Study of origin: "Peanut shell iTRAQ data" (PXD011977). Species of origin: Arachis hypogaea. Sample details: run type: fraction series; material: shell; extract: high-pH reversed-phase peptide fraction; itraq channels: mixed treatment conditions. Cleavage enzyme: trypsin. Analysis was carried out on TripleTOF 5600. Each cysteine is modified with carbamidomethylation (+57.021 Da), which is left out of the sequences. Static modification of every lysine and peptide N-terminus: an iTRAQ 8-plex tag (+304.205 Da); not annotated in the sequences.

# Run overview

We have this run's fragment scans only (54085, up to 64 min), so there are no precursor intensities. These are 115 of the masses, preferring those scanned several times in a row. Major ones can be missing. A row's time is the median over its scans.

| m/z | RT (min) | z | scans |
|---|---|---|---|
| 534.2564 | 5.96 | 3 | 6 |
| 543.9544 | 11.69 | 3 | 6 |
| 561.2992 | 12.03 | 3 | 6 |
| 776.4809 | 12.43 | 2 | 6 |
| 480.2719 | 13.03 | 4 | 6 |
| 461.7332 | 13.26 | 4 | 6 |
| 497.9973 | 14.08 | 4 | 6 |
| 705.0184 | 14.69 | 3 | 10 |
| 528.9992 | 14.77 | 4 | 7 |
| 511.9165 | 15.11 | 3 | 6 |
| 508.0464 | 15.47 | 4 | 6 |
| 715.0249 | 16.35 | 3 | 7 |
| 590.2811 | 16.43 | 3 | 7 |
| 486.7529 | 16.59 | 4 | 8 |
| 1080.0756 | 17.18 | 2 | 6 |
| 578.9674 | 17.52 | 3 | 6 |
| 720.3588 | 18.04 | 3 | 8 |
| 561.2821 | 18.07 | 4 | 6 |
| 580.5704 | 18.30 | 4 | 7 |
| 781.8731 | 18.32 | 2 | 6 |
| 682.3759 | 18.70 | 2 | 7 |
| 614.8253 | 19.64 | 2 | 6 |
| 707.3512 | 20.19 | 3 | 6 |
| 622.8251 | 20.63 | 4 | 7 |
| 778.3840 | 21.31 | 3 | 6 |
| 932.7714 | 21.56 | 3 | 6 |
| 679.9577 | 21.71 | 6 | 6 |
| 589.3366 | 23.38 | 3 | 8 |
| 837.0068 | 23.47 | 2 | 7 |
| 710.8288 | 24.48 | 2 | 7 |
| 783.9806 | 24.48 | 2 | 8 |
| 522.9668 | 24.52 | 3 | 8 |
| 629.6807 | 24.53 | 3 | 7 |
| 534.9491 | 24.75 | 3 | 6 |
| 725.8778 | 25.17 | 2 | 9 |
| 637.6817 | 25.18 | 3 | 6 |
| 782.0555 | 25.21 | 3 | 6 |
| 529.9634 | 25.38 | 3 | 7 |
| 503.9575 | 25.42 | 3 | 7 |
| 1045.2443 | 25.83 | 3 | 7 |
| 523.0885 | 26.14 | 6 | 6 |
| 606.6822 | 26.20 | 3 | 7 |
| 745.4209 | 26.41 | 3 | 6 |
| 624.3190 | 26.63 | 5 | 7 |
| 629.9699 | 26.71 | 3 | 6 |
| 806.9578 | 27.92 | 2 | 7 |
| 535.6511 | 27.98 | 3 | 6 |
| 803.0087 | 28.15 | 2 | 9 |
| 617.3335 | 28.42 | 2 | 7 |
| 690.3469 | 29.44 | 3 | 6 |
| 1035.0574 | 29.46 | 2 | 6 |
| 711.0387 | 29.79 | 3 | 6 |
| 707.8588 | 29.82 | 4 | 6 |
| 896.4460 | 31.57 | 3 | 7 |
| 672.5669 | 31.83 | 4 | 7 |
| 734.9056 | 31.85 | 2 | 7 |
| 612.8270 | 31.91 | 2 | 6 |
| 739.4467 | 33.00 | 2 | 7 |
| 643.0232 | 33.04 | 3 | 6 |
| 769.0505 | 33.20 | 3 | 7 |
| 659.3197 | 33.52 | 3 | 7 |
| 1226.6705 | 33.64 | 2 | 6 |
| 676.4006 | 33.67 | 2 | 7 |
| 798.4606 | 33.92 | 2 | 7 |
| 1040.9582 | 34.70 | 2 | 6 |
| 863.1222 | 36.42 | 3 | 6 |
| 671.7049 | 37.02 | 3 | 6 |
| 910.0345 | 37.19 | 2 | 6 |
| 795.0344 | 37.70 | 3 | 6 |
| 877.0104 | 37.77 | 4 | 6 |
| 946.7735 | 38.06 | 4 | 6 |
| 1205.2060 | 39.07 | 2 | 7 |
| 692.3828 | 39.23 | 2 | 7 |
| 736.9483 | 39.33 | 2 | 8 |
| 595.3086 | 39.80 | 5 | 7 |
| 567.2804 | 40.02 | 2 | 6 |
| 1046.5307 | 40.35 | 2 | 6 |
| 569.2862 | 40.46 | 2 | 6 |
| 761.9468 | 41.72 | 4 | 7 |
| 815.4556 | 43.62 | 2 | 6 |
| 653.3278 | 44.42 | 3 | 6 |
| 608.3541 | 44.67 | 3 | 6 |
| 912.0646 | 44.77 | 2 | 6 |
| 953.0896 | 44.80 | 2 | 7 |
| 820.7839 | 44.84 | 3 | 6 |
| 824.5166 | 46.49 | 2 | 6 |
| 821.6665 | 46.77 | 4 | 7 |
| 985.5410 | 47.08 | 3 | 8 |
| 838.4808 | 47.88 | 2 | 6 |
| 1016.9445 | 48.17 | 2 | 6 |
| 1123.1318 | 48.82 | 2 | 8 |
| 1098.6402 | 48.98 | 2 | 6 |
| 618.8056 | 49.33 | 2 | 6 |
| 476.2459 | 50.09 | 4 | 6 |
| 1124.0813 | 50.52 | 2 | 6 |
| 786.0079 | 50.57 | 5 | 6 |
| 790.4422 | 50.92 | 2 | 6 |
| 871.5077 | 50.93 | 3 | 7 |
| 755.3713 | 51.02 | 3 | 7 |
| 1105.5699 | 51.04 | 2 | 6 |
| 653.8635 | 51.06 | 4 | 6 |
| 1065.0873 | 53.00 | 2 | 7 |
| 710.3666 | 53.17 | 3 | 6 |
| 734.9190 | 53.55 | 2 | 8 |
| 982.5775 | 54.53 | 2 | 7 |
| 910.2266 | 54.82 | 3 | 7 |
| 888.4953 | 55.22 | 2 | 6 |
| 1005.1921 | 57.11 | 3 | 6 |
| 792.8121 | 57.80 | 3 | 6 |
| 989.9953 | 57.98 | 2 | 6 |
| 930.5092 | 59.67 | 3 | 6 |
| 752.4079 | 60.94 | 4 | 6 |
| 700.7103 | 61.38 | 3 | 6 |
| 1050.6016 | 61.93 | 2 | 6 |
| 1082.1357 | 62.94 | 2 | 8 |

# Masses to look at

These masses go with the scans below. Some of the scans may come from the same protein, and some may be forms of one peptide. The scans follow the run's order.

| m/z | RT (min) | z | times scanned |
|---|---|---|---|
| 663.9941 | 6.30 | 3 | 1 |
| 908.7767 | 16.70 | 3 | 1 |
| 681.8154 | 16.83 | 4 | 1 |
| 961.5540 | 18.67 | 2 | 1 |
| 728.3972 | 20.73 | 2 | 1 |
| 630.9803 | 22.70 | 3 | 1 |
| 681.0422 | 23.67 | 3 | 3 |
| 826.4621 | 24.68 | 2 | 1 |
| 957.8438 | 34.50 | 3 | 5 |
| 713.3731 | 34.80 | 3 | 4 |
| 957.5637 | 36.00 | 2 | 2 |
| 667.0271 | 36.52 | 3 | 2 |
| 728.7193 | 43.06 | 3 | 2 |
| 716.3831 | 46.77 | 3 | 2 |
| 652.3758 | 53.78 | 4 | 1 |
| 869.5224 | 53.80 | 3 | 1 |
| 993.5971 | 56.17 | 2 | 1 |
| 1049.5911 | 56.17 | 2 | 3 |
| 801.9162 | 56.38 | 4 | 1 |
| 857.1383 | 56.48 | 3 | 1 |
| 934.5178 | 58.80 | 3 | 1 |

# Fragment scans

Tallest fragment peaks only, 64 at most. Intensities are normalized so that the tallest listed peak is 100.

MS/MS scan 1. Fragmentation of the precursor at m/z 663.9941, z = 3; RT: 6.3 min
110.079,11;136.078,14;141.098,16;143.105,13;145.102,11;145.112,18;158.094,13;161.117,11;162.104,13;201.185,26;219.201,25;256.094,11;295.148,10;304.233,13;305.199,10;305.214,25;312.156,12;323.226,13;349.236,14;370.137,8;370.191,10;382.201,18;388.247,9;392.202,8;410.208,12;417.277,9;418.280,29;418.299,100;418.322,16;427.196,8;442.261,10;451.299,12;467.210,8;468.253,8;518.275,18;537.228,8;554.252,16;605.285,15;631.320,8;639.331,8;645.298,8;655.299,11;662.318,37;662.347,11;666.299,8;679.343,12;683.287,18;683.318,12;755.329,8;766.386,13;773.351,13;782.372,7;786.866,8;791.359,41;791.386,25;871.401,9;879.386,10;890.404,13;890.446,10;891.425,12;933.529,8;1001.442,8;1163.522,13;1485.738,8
Annotated peaks:
y6: 518.275
y8: 662.318
y9: 791.359
y10: 890.446
y13: 1163.522
y17 2+: 786.866
b1: 418.299
y1-NH3: 158.094
y8-NH3: 645.298
y9-H2O: 773.351
tag ion: 305.214
Top candidate: IPPSQGSEVEGSGGGATR (90%)

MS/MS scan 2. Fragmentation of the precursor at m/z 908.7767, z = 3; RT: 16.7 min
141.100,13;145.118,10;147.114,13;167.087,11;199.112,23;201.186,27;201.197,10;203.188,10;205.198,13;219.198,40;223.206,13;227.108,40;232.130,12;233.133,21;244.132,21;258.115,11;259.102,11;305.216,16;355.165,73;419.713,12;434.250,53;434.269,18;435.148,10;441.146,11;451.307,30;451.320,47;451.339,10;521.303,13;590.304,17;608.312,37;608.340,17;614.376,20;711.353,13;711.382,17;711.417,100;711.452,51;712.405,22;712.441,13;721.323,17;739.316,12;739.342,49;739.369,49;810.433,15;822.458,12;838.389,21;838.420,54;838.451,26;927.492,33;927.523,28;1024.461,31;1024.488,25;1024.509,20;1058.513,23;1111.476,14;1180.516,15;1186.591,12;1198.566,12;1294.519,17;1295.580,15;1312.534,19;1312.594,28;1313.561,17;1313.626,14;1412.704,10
Annotated peaks:
y1: 451.320
y2: 614.376
y5: 927.523
y7: 1186.591
y9: 1412.704
b1: 434.250
b3: 608.312
b4: 739.369
b5: 838.420
b7: 1024.488
b9: 1198.566
b10: 1312.594
y4-H2O: 822.458
b3-H2O: 590.304
b10-NH3: 1295.580
a5: 810.433
Top candidate: ESSMVADSSNPEQMSEPYK (99%)

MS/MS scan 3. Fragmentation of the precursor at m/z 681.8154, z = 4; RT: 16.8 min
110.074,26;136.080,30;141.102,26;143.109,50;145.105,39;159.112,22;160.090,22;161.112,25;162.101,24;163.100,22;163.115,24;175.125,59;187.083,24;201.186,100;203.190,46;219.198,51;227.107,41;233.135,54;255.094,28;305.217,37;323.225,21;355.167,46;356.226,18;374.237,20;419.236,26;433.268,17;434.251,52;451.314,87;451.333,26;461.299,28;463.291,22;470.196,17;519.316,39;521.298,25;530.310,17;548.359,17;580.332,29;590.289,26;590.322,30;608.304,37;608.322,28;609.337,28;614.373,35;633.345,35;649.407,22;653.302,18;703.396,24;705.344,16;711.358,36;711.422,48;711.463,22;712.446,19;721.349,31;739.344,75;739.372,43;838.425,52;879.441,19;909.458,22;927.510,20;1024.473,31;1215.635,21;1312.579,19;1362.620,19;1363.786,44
Same neutral mass as scan 2, in a different charge state and at about the same time. The peaks in common include that scan's b3, b4, b5, b7, b10, y1, y2 and y5.
Annotated peaks:
y1: 451.314
y2: 614.373
y3: 711.422
y3 2+: 356.226
y5: 927.510
b1: 434.251
b3: 608.322
b4: 739.372
b5: 838.425
b6: 909.458
b7: 1024.473
b10: 1312.579
b4-H2O: 721.349
a3: 580.332
a4: 711.358
Top candidate: ESSMVADSSNPEQMSEPYK (99%)

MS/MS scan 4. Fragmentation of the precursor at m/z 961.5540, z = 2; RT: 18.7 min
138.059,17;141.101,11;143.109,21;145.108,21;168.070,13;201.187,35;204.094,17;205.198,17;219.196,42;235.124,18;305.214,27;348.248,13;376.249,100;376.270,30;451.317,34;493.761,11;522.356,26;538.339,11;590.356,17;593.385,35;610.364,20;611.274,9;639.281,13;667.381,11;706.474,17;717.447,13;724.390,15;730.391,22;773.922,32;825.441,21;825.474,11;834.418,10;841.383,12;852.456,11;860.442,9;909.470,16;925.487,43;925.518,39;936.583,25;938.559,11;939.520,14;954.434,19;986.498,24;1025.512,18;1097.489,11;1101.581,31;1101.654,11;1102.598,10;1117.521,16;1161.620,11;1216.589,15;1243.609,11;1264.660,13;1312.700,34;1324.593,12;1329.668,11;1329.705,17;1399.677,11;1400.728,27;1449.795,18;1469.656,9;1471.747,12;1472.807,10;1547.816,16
Annotated peaks:
y1: 451.317
y2: 522.356
y3: 593.385
y4: 706.474
y6: 936.583
y10: 1312.700
y11: 1449.795
y12 2+: 773.922
b1: 376.249
b3: 610.364
b4: 667.381
b5: 724.390
b7: 986.498
b7 2+: 493.761
b8: 1117.521
b9: 1216.589
b10: 1329.705
b11: 1400.728
b12: 1471.747
tag ion: 305.214
Top candidate: APHGGFDMVIAAK (99%)

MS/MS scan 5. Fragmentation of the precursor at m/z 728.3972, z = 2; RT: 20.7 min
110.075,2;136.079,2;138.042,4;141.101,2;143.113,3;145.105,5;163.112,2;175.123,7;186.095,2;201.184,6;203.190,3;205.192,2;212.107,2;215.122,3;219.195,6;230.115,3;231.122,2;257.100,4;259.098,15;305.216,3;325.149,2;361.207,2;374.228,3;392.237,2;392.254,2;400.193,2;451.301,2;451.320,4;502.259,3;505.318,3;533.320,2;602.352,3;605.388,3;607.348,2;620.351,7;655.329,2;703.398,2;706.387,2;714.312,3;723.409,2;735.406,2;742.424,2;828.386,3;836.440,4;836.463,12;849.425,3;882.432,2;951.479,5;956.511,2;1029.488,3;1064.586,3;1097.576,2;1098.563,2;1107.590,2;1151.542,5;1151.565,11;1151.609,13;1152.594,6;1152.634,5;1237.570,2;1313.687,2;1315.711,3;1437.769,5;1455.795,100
Annotated peaks:
y5: 607.348
y6: 735.406
y7: 836.463
y8: 951.479
y9: 1064.586
b1: 392.237
b2: 505.318
b3: 620.351
b7: 1097.576
b3-H2O: 602.352
b4-H2O: 703.398
b8-NH3: 1151.609
p: 1455.795
Top candidate: SLDTQFTALR (99%)

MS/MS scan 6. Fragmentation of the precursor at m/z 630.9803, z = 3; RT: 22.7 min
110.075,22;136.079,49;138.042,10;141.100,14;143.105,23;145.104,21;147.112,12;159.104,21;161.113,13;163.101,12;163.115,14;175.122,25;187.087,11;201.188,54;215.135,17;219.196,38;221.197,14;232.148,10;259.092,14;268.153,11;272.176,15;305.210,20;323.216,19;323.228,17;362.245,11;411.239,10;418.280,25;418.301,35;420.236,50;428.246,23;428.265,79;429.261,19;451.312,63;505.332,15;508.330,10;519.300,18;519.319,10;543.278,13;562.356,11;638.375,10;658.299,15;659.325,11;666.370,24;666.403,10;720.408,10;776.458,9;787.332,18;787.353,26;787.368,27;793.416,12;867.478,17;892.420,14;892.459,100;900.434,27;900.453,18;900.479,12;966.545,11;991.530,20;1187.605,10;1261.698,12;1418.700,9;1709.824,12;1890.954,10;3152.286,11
Annotated peaks:
y1: 175.122
y4: 428.265
y5: 543.278
y6: 658.299
y7: 787.353
y8: 900.434
b1: 418.301
b2: 505.332
b3: 562.356
b5: 720.408
b7: 892.459
b8: 991.530
y4-NH3: 411.239
p: 1890.954
tag ion: 305.210
Top candidate: ISGSAGDVLEDDPVGR (99%)

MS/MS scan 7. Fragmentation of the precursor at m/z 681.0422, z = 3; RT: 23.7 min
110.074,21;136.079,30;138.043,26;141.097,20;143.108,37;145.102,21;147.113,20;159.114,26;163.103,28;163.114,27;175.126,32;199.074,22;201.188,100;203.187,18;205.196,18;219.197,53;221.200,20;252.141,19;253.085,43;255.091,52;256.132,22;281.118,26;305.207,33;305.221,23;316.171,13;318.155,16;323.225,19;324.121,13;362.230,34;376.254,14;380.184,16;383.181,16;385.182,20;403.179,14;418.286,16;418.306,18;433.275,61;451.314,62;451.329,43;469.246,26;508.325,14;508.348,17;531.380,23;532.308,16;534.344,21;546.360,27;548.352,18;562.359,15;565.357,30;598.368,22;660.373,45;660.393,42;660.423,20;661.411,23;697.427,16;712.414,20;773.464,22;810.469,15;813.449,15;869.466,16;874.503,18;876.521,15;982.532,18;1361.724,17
Annotated peaks:
y1: 451.314
y3: 697.427
y5: 869.466
b1: 362.230
b2: 433.275
b3: 546.360
b4: 660.393
Top candidate: GALNLTGQLGDVM[Oxidation]K (99%)

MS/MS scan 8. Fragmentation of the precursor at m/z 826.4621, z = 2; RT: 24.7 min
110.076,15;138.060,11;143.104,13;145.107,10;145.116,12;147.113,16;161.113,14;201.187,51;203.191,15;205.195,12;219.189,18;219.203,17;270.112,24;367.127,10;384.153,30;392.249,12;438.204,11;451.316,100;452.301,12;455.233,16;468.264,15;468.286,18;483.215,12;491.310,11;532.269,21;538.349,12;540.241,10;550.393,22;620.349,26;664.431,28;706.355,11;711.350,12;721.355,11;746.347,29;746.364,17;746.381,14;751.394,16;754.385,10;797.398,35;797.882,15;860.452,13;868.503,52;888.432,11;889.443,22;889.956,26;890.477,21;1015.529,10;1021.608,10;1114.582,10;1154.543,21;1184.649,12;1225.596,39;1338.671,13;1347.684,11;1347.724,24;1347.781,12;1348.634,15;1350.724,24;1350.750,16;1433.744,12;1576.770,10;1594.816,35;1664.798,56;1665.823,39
Annotated peaks:
y1: 451.316
y2: 538.349
y7: 1021.608
b3: 746.364
b6: 1015.529
Top candidate: YYDVLGVSK (90%)

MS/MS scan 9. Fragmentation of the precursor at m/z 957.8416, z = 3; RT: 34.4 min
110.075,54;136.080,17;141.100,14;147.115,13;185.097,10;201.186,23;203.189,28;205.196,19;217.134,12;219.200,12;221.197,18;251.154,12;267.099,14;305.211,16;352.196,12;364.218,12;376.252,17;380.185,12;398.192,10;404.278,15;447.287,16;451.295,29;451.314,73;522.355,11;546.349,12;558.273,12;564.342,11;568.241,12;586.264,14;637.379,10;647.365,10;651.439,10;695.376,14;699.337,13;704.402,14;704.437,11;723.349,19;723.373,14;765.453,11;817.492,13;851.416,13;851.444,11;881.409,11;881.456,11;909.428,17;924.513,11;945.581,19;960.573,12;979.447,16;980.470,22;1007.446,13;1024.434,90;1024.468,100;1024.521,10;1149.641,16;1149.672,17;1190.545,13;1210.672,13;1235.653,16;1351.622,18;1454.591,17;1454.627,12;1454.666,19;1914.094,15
Annotated peaks:
y1: 451.314
y2: 522.355
y3: 637.379
b1: 376.252
b2: 447.287
b3: 546.349
tag ion: 305.211
Top candidate: AAVEAEANVPSAFSLATIADDAK with an M+2 precursor (20%); or AAVEAEAN[Deamidated]VPSAFSLATIADDAK with an M+1 precursor (15%); or ARMYVMLDRHNDNWLVTK with an M+1 precursor (5%)

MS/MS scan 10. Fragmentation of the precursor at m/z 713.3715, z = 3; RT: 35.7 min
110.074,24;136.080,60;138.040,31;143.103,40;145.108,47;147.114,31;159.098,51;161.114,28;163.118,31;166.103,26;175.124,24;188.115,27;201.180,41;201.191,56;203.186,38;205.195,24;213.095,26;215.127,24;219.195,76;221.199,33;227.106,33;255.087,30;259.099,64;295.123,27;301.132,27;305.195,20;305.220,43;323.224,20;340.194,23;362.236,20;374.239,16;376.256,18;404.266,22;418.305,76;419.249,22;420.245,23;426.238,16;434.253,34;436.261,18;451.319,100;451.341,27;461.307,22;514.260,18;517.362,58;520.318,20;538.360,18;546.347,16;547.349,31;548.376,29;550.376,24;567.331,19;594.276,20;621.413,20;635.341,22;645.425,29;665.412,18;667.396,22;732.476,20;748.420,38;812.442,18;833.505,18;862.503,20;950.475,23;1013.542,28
Annotated peaks: nothing assigned
Top candidate: unknown

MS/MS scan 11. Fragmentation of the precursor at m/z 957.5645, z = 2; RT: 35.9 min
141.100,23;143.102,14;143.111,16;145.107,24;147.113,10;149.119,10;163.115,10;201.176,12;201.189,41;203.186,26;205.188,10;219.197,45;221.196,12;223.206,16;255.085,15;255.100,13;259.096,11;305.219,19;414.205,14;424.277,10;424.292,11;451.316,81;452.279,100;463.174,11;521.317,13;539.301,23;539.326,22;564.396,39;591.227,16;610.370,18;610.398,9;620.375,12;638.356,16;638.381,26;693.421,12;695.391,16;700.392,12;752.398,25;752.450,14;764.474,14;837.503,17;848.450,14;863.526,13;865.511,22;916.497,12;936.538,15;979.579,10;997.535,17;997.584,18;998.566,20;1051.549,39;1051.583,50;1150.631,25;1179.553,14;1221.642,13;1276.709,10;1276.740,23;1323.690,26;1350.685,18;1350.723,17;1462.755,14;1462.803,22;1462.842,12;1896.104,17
Annotated peaks:
y1: 451.316
y2: 564.396
y4: 764.474
y9 2+: 610.370
y10: 1276.740
y12: 1462.842
b1: 452.279
b3: 638.381
b4: 695.391
b6: 865.511
b7: 936.538
b8: 1051.583
b9: 1150.631
b11: 1350.723
b3-H2O: 620.375
a1: 424.292
a3: 610.398
Top candidate: FSVGGLADVAEIK (99%)

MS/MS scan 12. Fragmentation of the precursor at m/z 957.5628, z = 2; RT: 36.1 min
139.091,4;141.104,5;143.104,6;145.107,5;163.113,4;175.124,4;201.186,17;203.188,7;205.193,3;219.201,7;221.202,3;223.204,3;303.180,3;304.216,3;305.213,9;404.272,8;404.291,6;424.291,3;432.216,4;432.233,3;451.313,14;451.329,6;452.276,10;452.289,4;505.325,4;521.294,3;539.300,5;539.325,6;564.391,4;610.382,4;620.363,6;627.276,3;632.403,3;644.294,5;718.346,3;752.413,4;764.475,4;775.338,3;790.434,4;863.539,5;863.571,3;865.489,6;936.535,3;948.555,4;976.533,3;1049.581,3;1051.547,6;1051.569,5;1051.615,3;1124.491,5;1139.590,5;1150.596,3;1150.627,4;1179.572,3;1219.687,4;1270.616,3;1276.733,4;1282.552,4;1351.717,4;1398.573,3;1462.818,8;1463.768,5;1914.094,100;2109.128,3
Same precursor as scan 11 and at about the same time. Shared peaks include that scan's b7, b8, b9, y1, y2, y4, y10 and y12.
Annotated peaks:
y1: 451.313
y2: 564.391
y4: 764.475
y5: 863.539
y9: 1219.687
y10: 1276.733
y12: 1462.818
b1: 452.276
b2: 539.300
b5: 752.413
b6: 865.489
b7: 936.535
b8: 1051.569
b9: 1150.627
b12: 1463.768
b2-H2O: 521.294
b3-H2O: 620.363
a3: 610.382
p-H2O 2+: 948.555
p: 1914.094
Top candidate: FSVGGLADVAEIK (99%)

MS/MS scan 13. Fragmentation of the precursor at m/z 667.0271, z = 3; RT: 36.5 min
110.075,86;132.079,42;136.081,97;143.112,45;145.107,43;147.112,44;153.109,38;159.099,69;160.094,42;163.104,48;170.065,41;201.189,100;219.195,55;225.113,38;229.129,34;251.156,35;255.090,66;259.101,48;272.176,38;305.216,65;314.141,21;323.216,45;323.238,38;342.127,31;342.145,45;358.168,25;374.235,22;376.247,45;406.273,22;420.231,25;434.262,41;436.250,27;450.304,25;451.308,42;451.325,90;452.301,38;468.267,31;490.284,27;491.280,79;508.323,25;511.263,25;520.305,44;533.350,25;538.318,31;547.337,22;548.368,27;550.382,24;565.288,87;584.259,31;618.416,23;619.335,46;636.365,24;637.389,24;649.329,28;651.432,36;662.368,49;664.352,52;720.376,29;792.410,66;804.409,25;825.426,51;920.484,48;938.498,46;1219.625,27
Annotated peaks:
y1: 451.325
y2: 550.382
y3: 651.432
b1: 436.250
b2: 565.288
b3: 664.352
b4: 792.410
b5: 920.484
b7: 1219.625
y2-NH3: 533.350
a3: 636.365
Top candidate: MEVQQIWETVK (99%)

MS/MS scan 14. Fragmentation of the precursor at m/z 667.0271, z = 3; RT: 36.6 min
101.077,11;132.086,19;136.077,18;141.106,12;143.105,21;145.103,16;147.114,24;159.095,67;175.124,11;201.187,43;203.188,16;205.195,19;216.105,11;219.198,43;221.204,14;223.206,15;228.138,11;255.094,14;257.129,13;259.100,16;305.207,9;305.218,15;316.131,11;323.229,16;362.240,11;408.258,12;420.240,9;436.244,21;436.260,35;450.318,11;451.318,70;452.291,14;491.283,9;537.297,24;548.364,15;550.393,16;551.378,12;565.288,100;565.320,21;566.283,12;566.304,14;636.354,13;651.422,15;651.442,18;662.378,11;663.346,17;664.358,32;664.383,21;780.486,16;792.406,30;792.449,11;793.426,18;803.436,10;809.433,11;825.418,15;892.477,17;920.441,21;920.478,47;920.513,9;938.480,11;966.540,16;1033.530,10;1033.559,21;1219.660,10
Same precursor as scan 13 and at about the same time. Shared peaks include scan 13's b1, b2, b3, b5, y1, y2 and y3.
Annotated peaks:
y1: 451.318
y2: 550.393
y3: 651.442
y4: 780.486
y5: 966.540
b1: 436.260
b2: 565.288
b3: 664.358
b5: 920.478
b6: 1033.559
b7: 1219.660
a1: 408.258
a2: 537.297
immonium W: 159.095
Top candidate: MEVQQIWETVK (99%)

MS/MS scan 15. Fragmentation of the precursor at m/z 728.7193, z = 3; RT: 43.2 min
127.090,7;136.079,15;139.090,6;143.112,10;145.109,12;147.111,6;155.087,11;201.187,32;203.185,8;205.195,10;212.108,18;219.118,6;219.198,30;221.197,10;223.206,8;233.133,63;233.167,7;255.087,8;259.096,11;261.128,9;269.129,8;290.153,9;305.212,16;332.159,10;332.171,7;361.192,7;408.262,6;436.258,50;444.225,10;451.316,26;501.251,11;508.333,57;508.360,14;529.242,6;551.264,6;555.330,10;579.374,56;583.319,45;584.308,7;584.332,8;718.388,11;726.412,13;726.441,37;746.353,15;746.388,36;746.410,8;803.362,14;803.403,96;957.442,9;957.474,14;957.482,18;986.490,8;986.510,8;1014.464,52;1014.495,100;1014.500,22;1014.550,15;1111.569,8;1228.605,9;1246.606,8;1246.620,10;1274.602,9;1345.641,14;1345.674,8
Annotated peaks:
y1: 451.316
y2: 508.333
y3: 579.374
y4: 726.441
b1: 436.258
b2: 583.319
b3: 746.388
b4: 803.403
b6: 957.482
b7: 1014.500
b8: 1111.569
b9: 1274.602
b10: 1345.641
a1: 408.262
a2: 555.330
a3: 718.388
a9: 1246.620
int. PYA: 332.159
immonium Y: 136.079
tag ion: 305.212
Top candidate: MFYGPGGPYALFAGK (99%)

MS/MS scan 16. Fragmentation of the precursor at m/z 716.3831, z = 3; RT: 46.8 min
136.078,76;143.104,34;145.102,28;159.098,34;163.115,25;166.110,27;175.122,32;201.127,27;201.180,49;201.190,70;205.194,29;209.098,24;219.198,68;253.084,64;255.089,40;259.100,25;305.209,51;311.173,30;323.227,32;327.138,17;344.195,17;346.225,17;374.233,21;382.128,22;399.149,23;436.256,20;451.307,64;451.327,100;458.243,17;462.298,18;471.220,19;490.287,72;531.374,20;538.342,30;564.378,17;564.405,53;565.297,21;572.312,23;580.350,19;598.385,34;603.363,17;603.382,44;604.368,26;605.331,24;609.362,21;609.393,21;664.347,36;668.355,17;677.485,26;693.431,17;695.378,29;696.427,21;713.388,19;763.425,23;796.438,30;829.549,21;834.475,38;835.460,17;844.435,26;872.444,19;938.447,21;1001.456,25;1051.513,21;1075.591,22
Annotated peaks:
y1: 451.327
y2: 580.350
y3: 695.378
y4: 796.438
b1: 436.256
b2: 565.297
b4: 763.425
b5: 834.475
b8: 1075.591
immonium Y: 136.078
Top candidate: MEVVAIAGYITDEK (99%)

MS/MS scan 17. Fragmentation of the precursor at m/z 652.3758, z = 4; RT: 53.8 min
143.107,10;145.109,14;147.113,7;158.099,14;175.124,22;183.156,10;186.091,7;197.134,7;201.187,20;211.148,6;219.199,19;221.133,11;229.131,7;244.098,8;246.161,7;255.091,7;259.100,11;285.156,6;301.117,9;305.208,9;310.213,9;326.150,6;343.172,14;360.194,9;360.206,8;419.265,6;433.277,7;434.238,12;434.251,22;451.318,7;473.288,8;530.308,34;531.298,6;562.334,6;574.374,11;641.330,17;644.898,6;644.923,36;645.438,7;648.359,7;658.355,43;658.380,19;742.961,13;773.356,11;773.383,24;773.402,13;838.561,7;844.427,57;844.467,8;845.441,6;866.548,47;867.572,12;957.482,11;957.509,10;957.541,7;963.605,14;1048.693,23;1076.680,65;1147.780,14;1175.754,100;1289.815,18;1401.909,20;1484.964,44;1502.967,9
Annotated peaks:
y2: 246.161
y3: 360.194
y4: 473.288
y5: 530.308
y6: 658.355
y7: 773.383
y8: 844.427
y9: 957.509
b1: 434.251
b2: 866.548
b3: 963.605
b4: 1076.680
b5: 1175.754
b6 2+: 644.923
b7: 1401.909
b8: 1502.967
y2-NH3: 229.131
y3-NH3: 343.172
y6-NH3: 641.330
b8-H2O: 1484.964
a2: 838.561
a4: 1048.693
int. GIN: 285.156
int. PLV: 310.213
tag ion: 305.208
Top candidate: EKPLVLLTFLADQGINAR (99%)

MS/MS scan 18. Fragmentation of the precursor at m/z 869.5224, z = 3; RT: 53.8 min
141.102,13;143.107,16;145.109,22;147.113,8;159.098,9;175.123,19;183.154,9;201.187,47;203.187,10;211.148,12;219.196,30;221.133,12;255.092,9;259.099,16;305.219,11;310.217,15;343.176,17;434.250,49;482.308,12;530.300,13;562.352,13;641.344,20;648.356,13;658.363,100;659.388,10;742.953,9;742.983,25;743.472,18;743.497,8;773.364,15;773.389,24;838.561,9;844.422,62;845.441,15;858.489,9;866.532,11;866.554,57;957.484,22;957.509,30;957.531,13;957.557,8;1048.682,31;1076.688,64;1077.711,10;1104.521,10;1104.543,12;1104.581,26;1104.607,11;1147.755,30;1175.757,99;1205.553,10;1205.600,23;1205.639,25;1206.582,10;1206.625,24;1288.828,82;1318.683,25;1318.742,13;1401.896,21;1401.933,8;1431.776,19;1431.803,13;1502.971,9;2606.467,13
Same neutral mass as scan 17, at another charge and at about the same time. The peaks in common include scan 17's b5, b7, b8, y5, y6, y7, y8 and y9.
Annotated peaks:
y5: 530.300
y6: 658.363
y7: 773.389
y8: 844.422
y9: 957.509
y10: 1104.581
y11: 1205.639
y13: 1431.803
b1: 434.250
b2: 866.554
b3 2+: 482.308
b4: 1076.688
b5: 1175.757
b6: 1288.828
b7: 1401.933
b8: 1502.971
y3-NH3: 343.176
y6-NH3: 641.344
b8-H2O 2+: 742.983
b8-NH3 2+: 743.472
a2: 838.561
Top candidate: EKPLVLLTFLADQGINAR (99%)

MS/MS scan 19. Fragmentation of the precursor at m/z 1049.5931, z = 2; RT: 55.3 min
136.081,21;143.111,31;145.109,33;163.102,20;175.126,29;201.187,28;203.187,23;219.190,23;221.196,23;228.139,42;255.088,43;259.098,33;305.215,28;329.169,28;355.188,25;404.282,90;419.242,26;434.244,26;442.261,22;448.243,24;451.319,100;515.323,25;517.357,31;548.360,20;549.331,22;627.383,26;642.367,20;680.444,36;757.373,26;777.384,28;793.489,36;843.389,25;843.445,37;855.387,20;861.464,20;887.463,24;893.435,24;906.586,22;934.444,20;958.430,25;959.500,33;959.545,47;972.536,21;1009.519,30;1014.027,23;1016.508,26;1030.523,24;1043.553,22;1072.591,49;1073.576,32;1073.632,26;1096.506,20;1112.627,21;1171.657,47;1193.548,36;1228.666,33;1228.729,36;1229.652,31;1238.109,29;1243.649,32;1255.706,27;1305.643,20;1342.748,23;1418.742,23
Annotated peaks:
y8: 843.445
y12: 1305.643
y13: 1418.742
b1: 404.282
b2: 517.357
b5: 906.586
b8: 1255.706
tag ion: 305.215
Top candidate: VLYLLSFDTANEPVGR (90%)

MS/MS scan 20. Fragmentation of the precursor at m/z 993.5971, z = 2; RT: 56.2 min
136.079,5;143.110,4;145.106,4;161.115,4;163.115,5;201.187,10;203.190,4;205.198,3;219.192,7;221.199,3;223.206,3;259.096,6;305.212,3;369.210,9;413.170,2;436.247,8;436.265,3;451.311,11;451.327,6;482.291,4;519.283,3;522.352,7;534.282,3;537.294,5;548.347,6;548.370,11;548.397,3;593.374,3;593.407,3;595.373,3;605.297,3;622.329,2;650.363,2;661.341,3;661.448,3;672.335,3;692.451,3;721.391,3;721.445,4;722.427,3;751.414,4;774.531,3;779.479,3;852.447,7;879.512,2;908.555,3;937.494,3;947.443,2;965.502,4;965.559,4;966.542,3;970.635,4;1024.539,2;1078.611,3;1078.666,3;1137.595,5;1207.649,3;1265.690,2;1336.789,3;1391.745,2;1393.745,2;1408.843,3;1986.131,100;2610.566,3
Annotated peaks:
y1: 451.311
y2: 522.352
y3: 593.374
y4: 692.451
y5: 779.479
y10: 1336.789
b1: 436.247
b2: 537.294
b3: 650.363
b5: 852.447
b6: 965.559
b7: 1078.611
b8: 1207.649
b10: 1393.745
b2-H2O: 519.283
p: 1986.131
Top candidate: MTIAMLLESVAAK (99%)

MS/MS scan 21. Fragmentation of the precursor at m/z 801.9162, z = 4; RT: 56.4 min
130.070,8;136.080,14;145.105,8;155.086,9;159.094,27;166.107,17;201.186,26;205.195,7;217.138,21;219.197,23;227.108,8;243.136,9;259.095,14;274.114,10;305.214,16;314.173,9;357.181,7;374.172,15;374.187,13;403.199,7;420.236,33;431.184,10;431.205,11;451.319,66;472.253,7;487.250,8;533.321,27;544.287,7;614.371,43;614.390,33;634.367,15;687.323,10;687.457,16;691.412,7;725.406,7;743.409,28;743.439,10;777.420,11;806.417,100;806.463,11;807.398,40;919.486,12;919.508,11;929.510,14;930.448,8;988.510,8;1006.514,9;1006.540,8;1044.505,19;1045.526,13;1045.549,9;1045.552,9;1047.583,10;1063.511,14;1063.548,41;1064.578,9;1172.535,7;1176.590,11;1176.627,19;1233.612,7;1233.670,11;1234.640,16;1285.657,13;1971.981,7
Annotated peaks:
y1: 451.319
y2: 614.390
y3: 743.409
y4: 929.510
y7: 1285.657
y13: 1971.981
b1: 420.236
b2: 533.321
b3: 634.367
b5: 806.417
b6: 919.508
b7: 1006.540
b8: 1063.548
b9: 1176.627
b10: 1233.670
y3-H2O: 725.406
y14-NH3 2+: 1006.514
b7-H2O: 988.510
b8-H2O: 1045.549
int. PFE: 374.172
int. PFEI: 487.250
immonium W: 159.094
Top candidate: DLTGDISGLGPFEIEALQDWEYK (70%); or DLTGDISGLGPFELEALQDWEYK (30%)

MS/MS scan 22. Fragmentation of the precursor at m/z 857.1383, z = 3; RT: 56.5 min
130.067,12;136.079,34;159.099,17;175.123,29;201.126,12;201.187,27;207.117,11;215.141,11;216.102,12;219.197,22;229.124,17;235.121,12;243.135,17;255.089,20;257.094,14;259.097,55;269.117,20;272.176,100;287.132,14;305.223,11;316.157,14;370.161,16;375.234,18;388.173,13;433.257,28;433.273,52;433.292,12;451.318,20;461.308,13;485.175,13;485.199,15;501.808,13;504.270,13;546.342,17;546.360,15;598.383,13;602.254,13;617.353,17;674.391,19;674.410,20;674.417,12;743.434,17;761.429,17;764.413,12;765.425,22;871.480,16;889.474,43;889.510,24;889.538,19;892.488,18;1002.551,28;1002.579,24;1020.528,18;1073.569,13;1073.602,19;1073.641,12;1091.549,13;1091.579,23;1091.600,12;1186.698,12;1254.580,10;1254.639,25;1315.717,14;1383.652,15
Annotated peaks:
y3: 375.234
y4: 504.270
y5: 617.353
y7: 892.488
y8: 1020.528
y9: 1091.579
y10: 1254.639
b1: 433.273
b2: 546.360
b3: 674.417
b5: 889.510
b6: 1002.579
b7: 1073.641
b8: 1186.698
y8-H2O: 1002.551
y9-H2O: 1073.569
b4-H2O: 743.434
b5-H2O: 871.480
Top candidate: QLQSQLALEYAQQFLETVR (99%)

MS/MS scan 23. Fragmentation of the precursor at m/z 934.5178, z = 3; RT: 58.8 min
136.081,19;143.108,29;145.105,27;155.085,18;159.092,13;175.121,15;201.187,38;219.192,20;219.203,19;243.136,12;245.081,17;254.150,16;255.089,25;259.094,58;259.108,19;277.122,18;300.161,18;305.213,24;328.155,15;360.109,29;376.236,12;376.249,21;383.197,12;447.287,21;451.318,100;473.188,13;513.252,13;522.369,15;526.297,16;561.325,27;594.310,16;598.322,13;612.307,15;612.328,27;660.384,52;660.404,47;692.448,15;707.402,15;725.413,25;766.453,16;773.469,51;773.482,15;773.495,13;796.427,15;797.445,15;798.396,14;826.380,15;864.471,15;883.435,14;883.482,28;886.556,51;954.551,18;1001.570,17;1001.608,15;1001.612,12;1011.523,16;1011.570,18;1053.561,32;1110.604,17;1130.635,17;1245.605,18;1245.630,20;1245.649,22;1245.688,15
Annotated peaks:
y1: 451.318
y4: 692.448
y6: 954.551
y7: 1011.570
b1: 376.249
b2: 447.287
b3: 561.325
b4: 660.404
b5: 773.482
b6: 886.556
b7: 1001.608
b8: 1130.635
b9: 1245.649
int. LDED: 473.188
tag ion: 305.213
Top candidate: AANVLLDEDFEAVVGDFGLAK (99%)

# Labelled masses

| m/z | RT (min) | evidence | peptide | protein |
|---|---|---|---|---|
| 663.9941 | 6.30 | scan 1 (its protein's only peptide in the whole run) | IPPSQGSEVEGSGGGATR | B-like cyclin (A0A445DHE7) (rests on one peptide) |
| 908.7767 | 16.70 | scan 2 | ESSMVADSSNPEQMSEPYK | Lon protease homolog, mitochondrial (A0A444XK44) |
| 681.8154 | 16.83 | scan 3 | ESSMVADSSNPEQMSEPYK | Lon protease homolog, mitochondrial (A0A444XK44) |
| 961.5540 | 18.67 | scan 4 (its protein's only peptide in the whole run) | APHGGFDMVIAAK | Riboflavin synthase (A0A445E0T7) (rests on one peptide) |
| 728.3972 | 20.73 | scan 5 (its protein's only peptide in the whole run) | SLDTQFTALR | ADP,ATP carrier protein (A0A444XC33) (rests on one peptide) |
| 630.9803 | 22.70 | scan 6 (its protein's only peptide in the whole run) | ISGSAGDVLEDDPVGR | Exostosin GT47 domain-containing protein (A0A444ZY42) (rests on one peptide) |
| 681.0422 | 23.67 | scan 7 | GALNLTGQLGDVM[Oxidation]K | Lon protease homolog, mitochondrial (A0A444XK44) |
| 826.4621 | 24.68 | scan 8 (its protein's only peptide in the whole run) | YYDVLGVSK | Uncharacterized protein (A0A445EH67) (rests on one peptide) |
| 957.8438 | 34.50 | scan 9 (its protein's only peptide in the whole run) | AAVEAEANVPSAFSLATIADDAK with an M+2 precursor (only a guess) | Carbohydrate kinase PfkB domain-containing protein (A0A445DH74), if the peptide is right (rests on one peptide) |
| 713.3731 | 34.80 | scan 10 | unknown | - |
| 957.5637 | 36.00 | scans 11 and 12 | FSVGGLADVAEIK | Lon protease homolog, mitochondrial (A0A444XK44) |
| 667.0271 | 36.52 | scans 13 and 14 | MEVQQIWETVK | Membrane steroid-binding protein (A0A6B9VET6) |
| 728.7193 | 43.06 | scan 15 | MFYGPGGPYALFAGK | Membrane steroid-binding protein (A0A6B9VET6) |
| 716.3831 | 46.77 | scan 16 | MEVVAIAGYITDEK | Lon protease homolog, mitochondrial (A0A444XK44) |
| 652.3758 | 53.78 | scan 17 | EKPLVLLTFLADQGINAR | Glycosyltransferase (A0A444ZVQ8) |
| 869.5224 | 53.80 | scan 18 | EKPLVLLTFLADQGINAR | Glycosyltransferase (A0A444ZVQ8) |
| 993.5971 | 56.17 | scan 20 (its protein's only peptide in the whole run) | MTIAMLLESVAAK | DNA-directed RNA polymerase subunit beta (A0A444XZA3) (rests on one peptide) |
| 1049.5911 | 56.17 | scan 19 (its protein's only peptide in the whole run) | VLYLLSFDTANEPVGR | Uncharacterized protein (A0A444Z977) (rests on one peptide) |
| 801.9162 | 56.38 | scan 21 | DLTGDISGLGPFEIEALQDWEYK (I or L uncertain) | Membrane steroid-binding protein (A0A6B9VET6) |
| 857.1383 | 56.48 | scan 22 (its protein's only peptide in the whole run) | QLQSQLALEYAQQFLETVR | Mitochondrial import inner membrane translocase subunit (A0A445DKX1) (rests on one peptide) |
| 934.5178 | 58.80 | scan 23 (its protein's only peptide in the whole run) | AANVLLDEDFEAVVGDFGLAK | non-specific serine/threonine protein kinase (A0A445DMX3) (rests on one peptide) |

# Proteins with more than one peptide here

- Scans 2, 3, 7, 11, 12 and 16: 4 peptides of Lon protease homolog, mitochondrial (Ahy_B09g096340, A0A444XK44). These scans cover residues 499-511, 605-618, 715-733 and 832-845 of its 995 residues.
- Scans 13, 14, 15 and 21: 3 peptides of Membrane steroid-binding protein (DS421_19g675560, A0A6B9VET6). These scans cover residues 1-11, 109-123 and 138-160 of its 202 residues.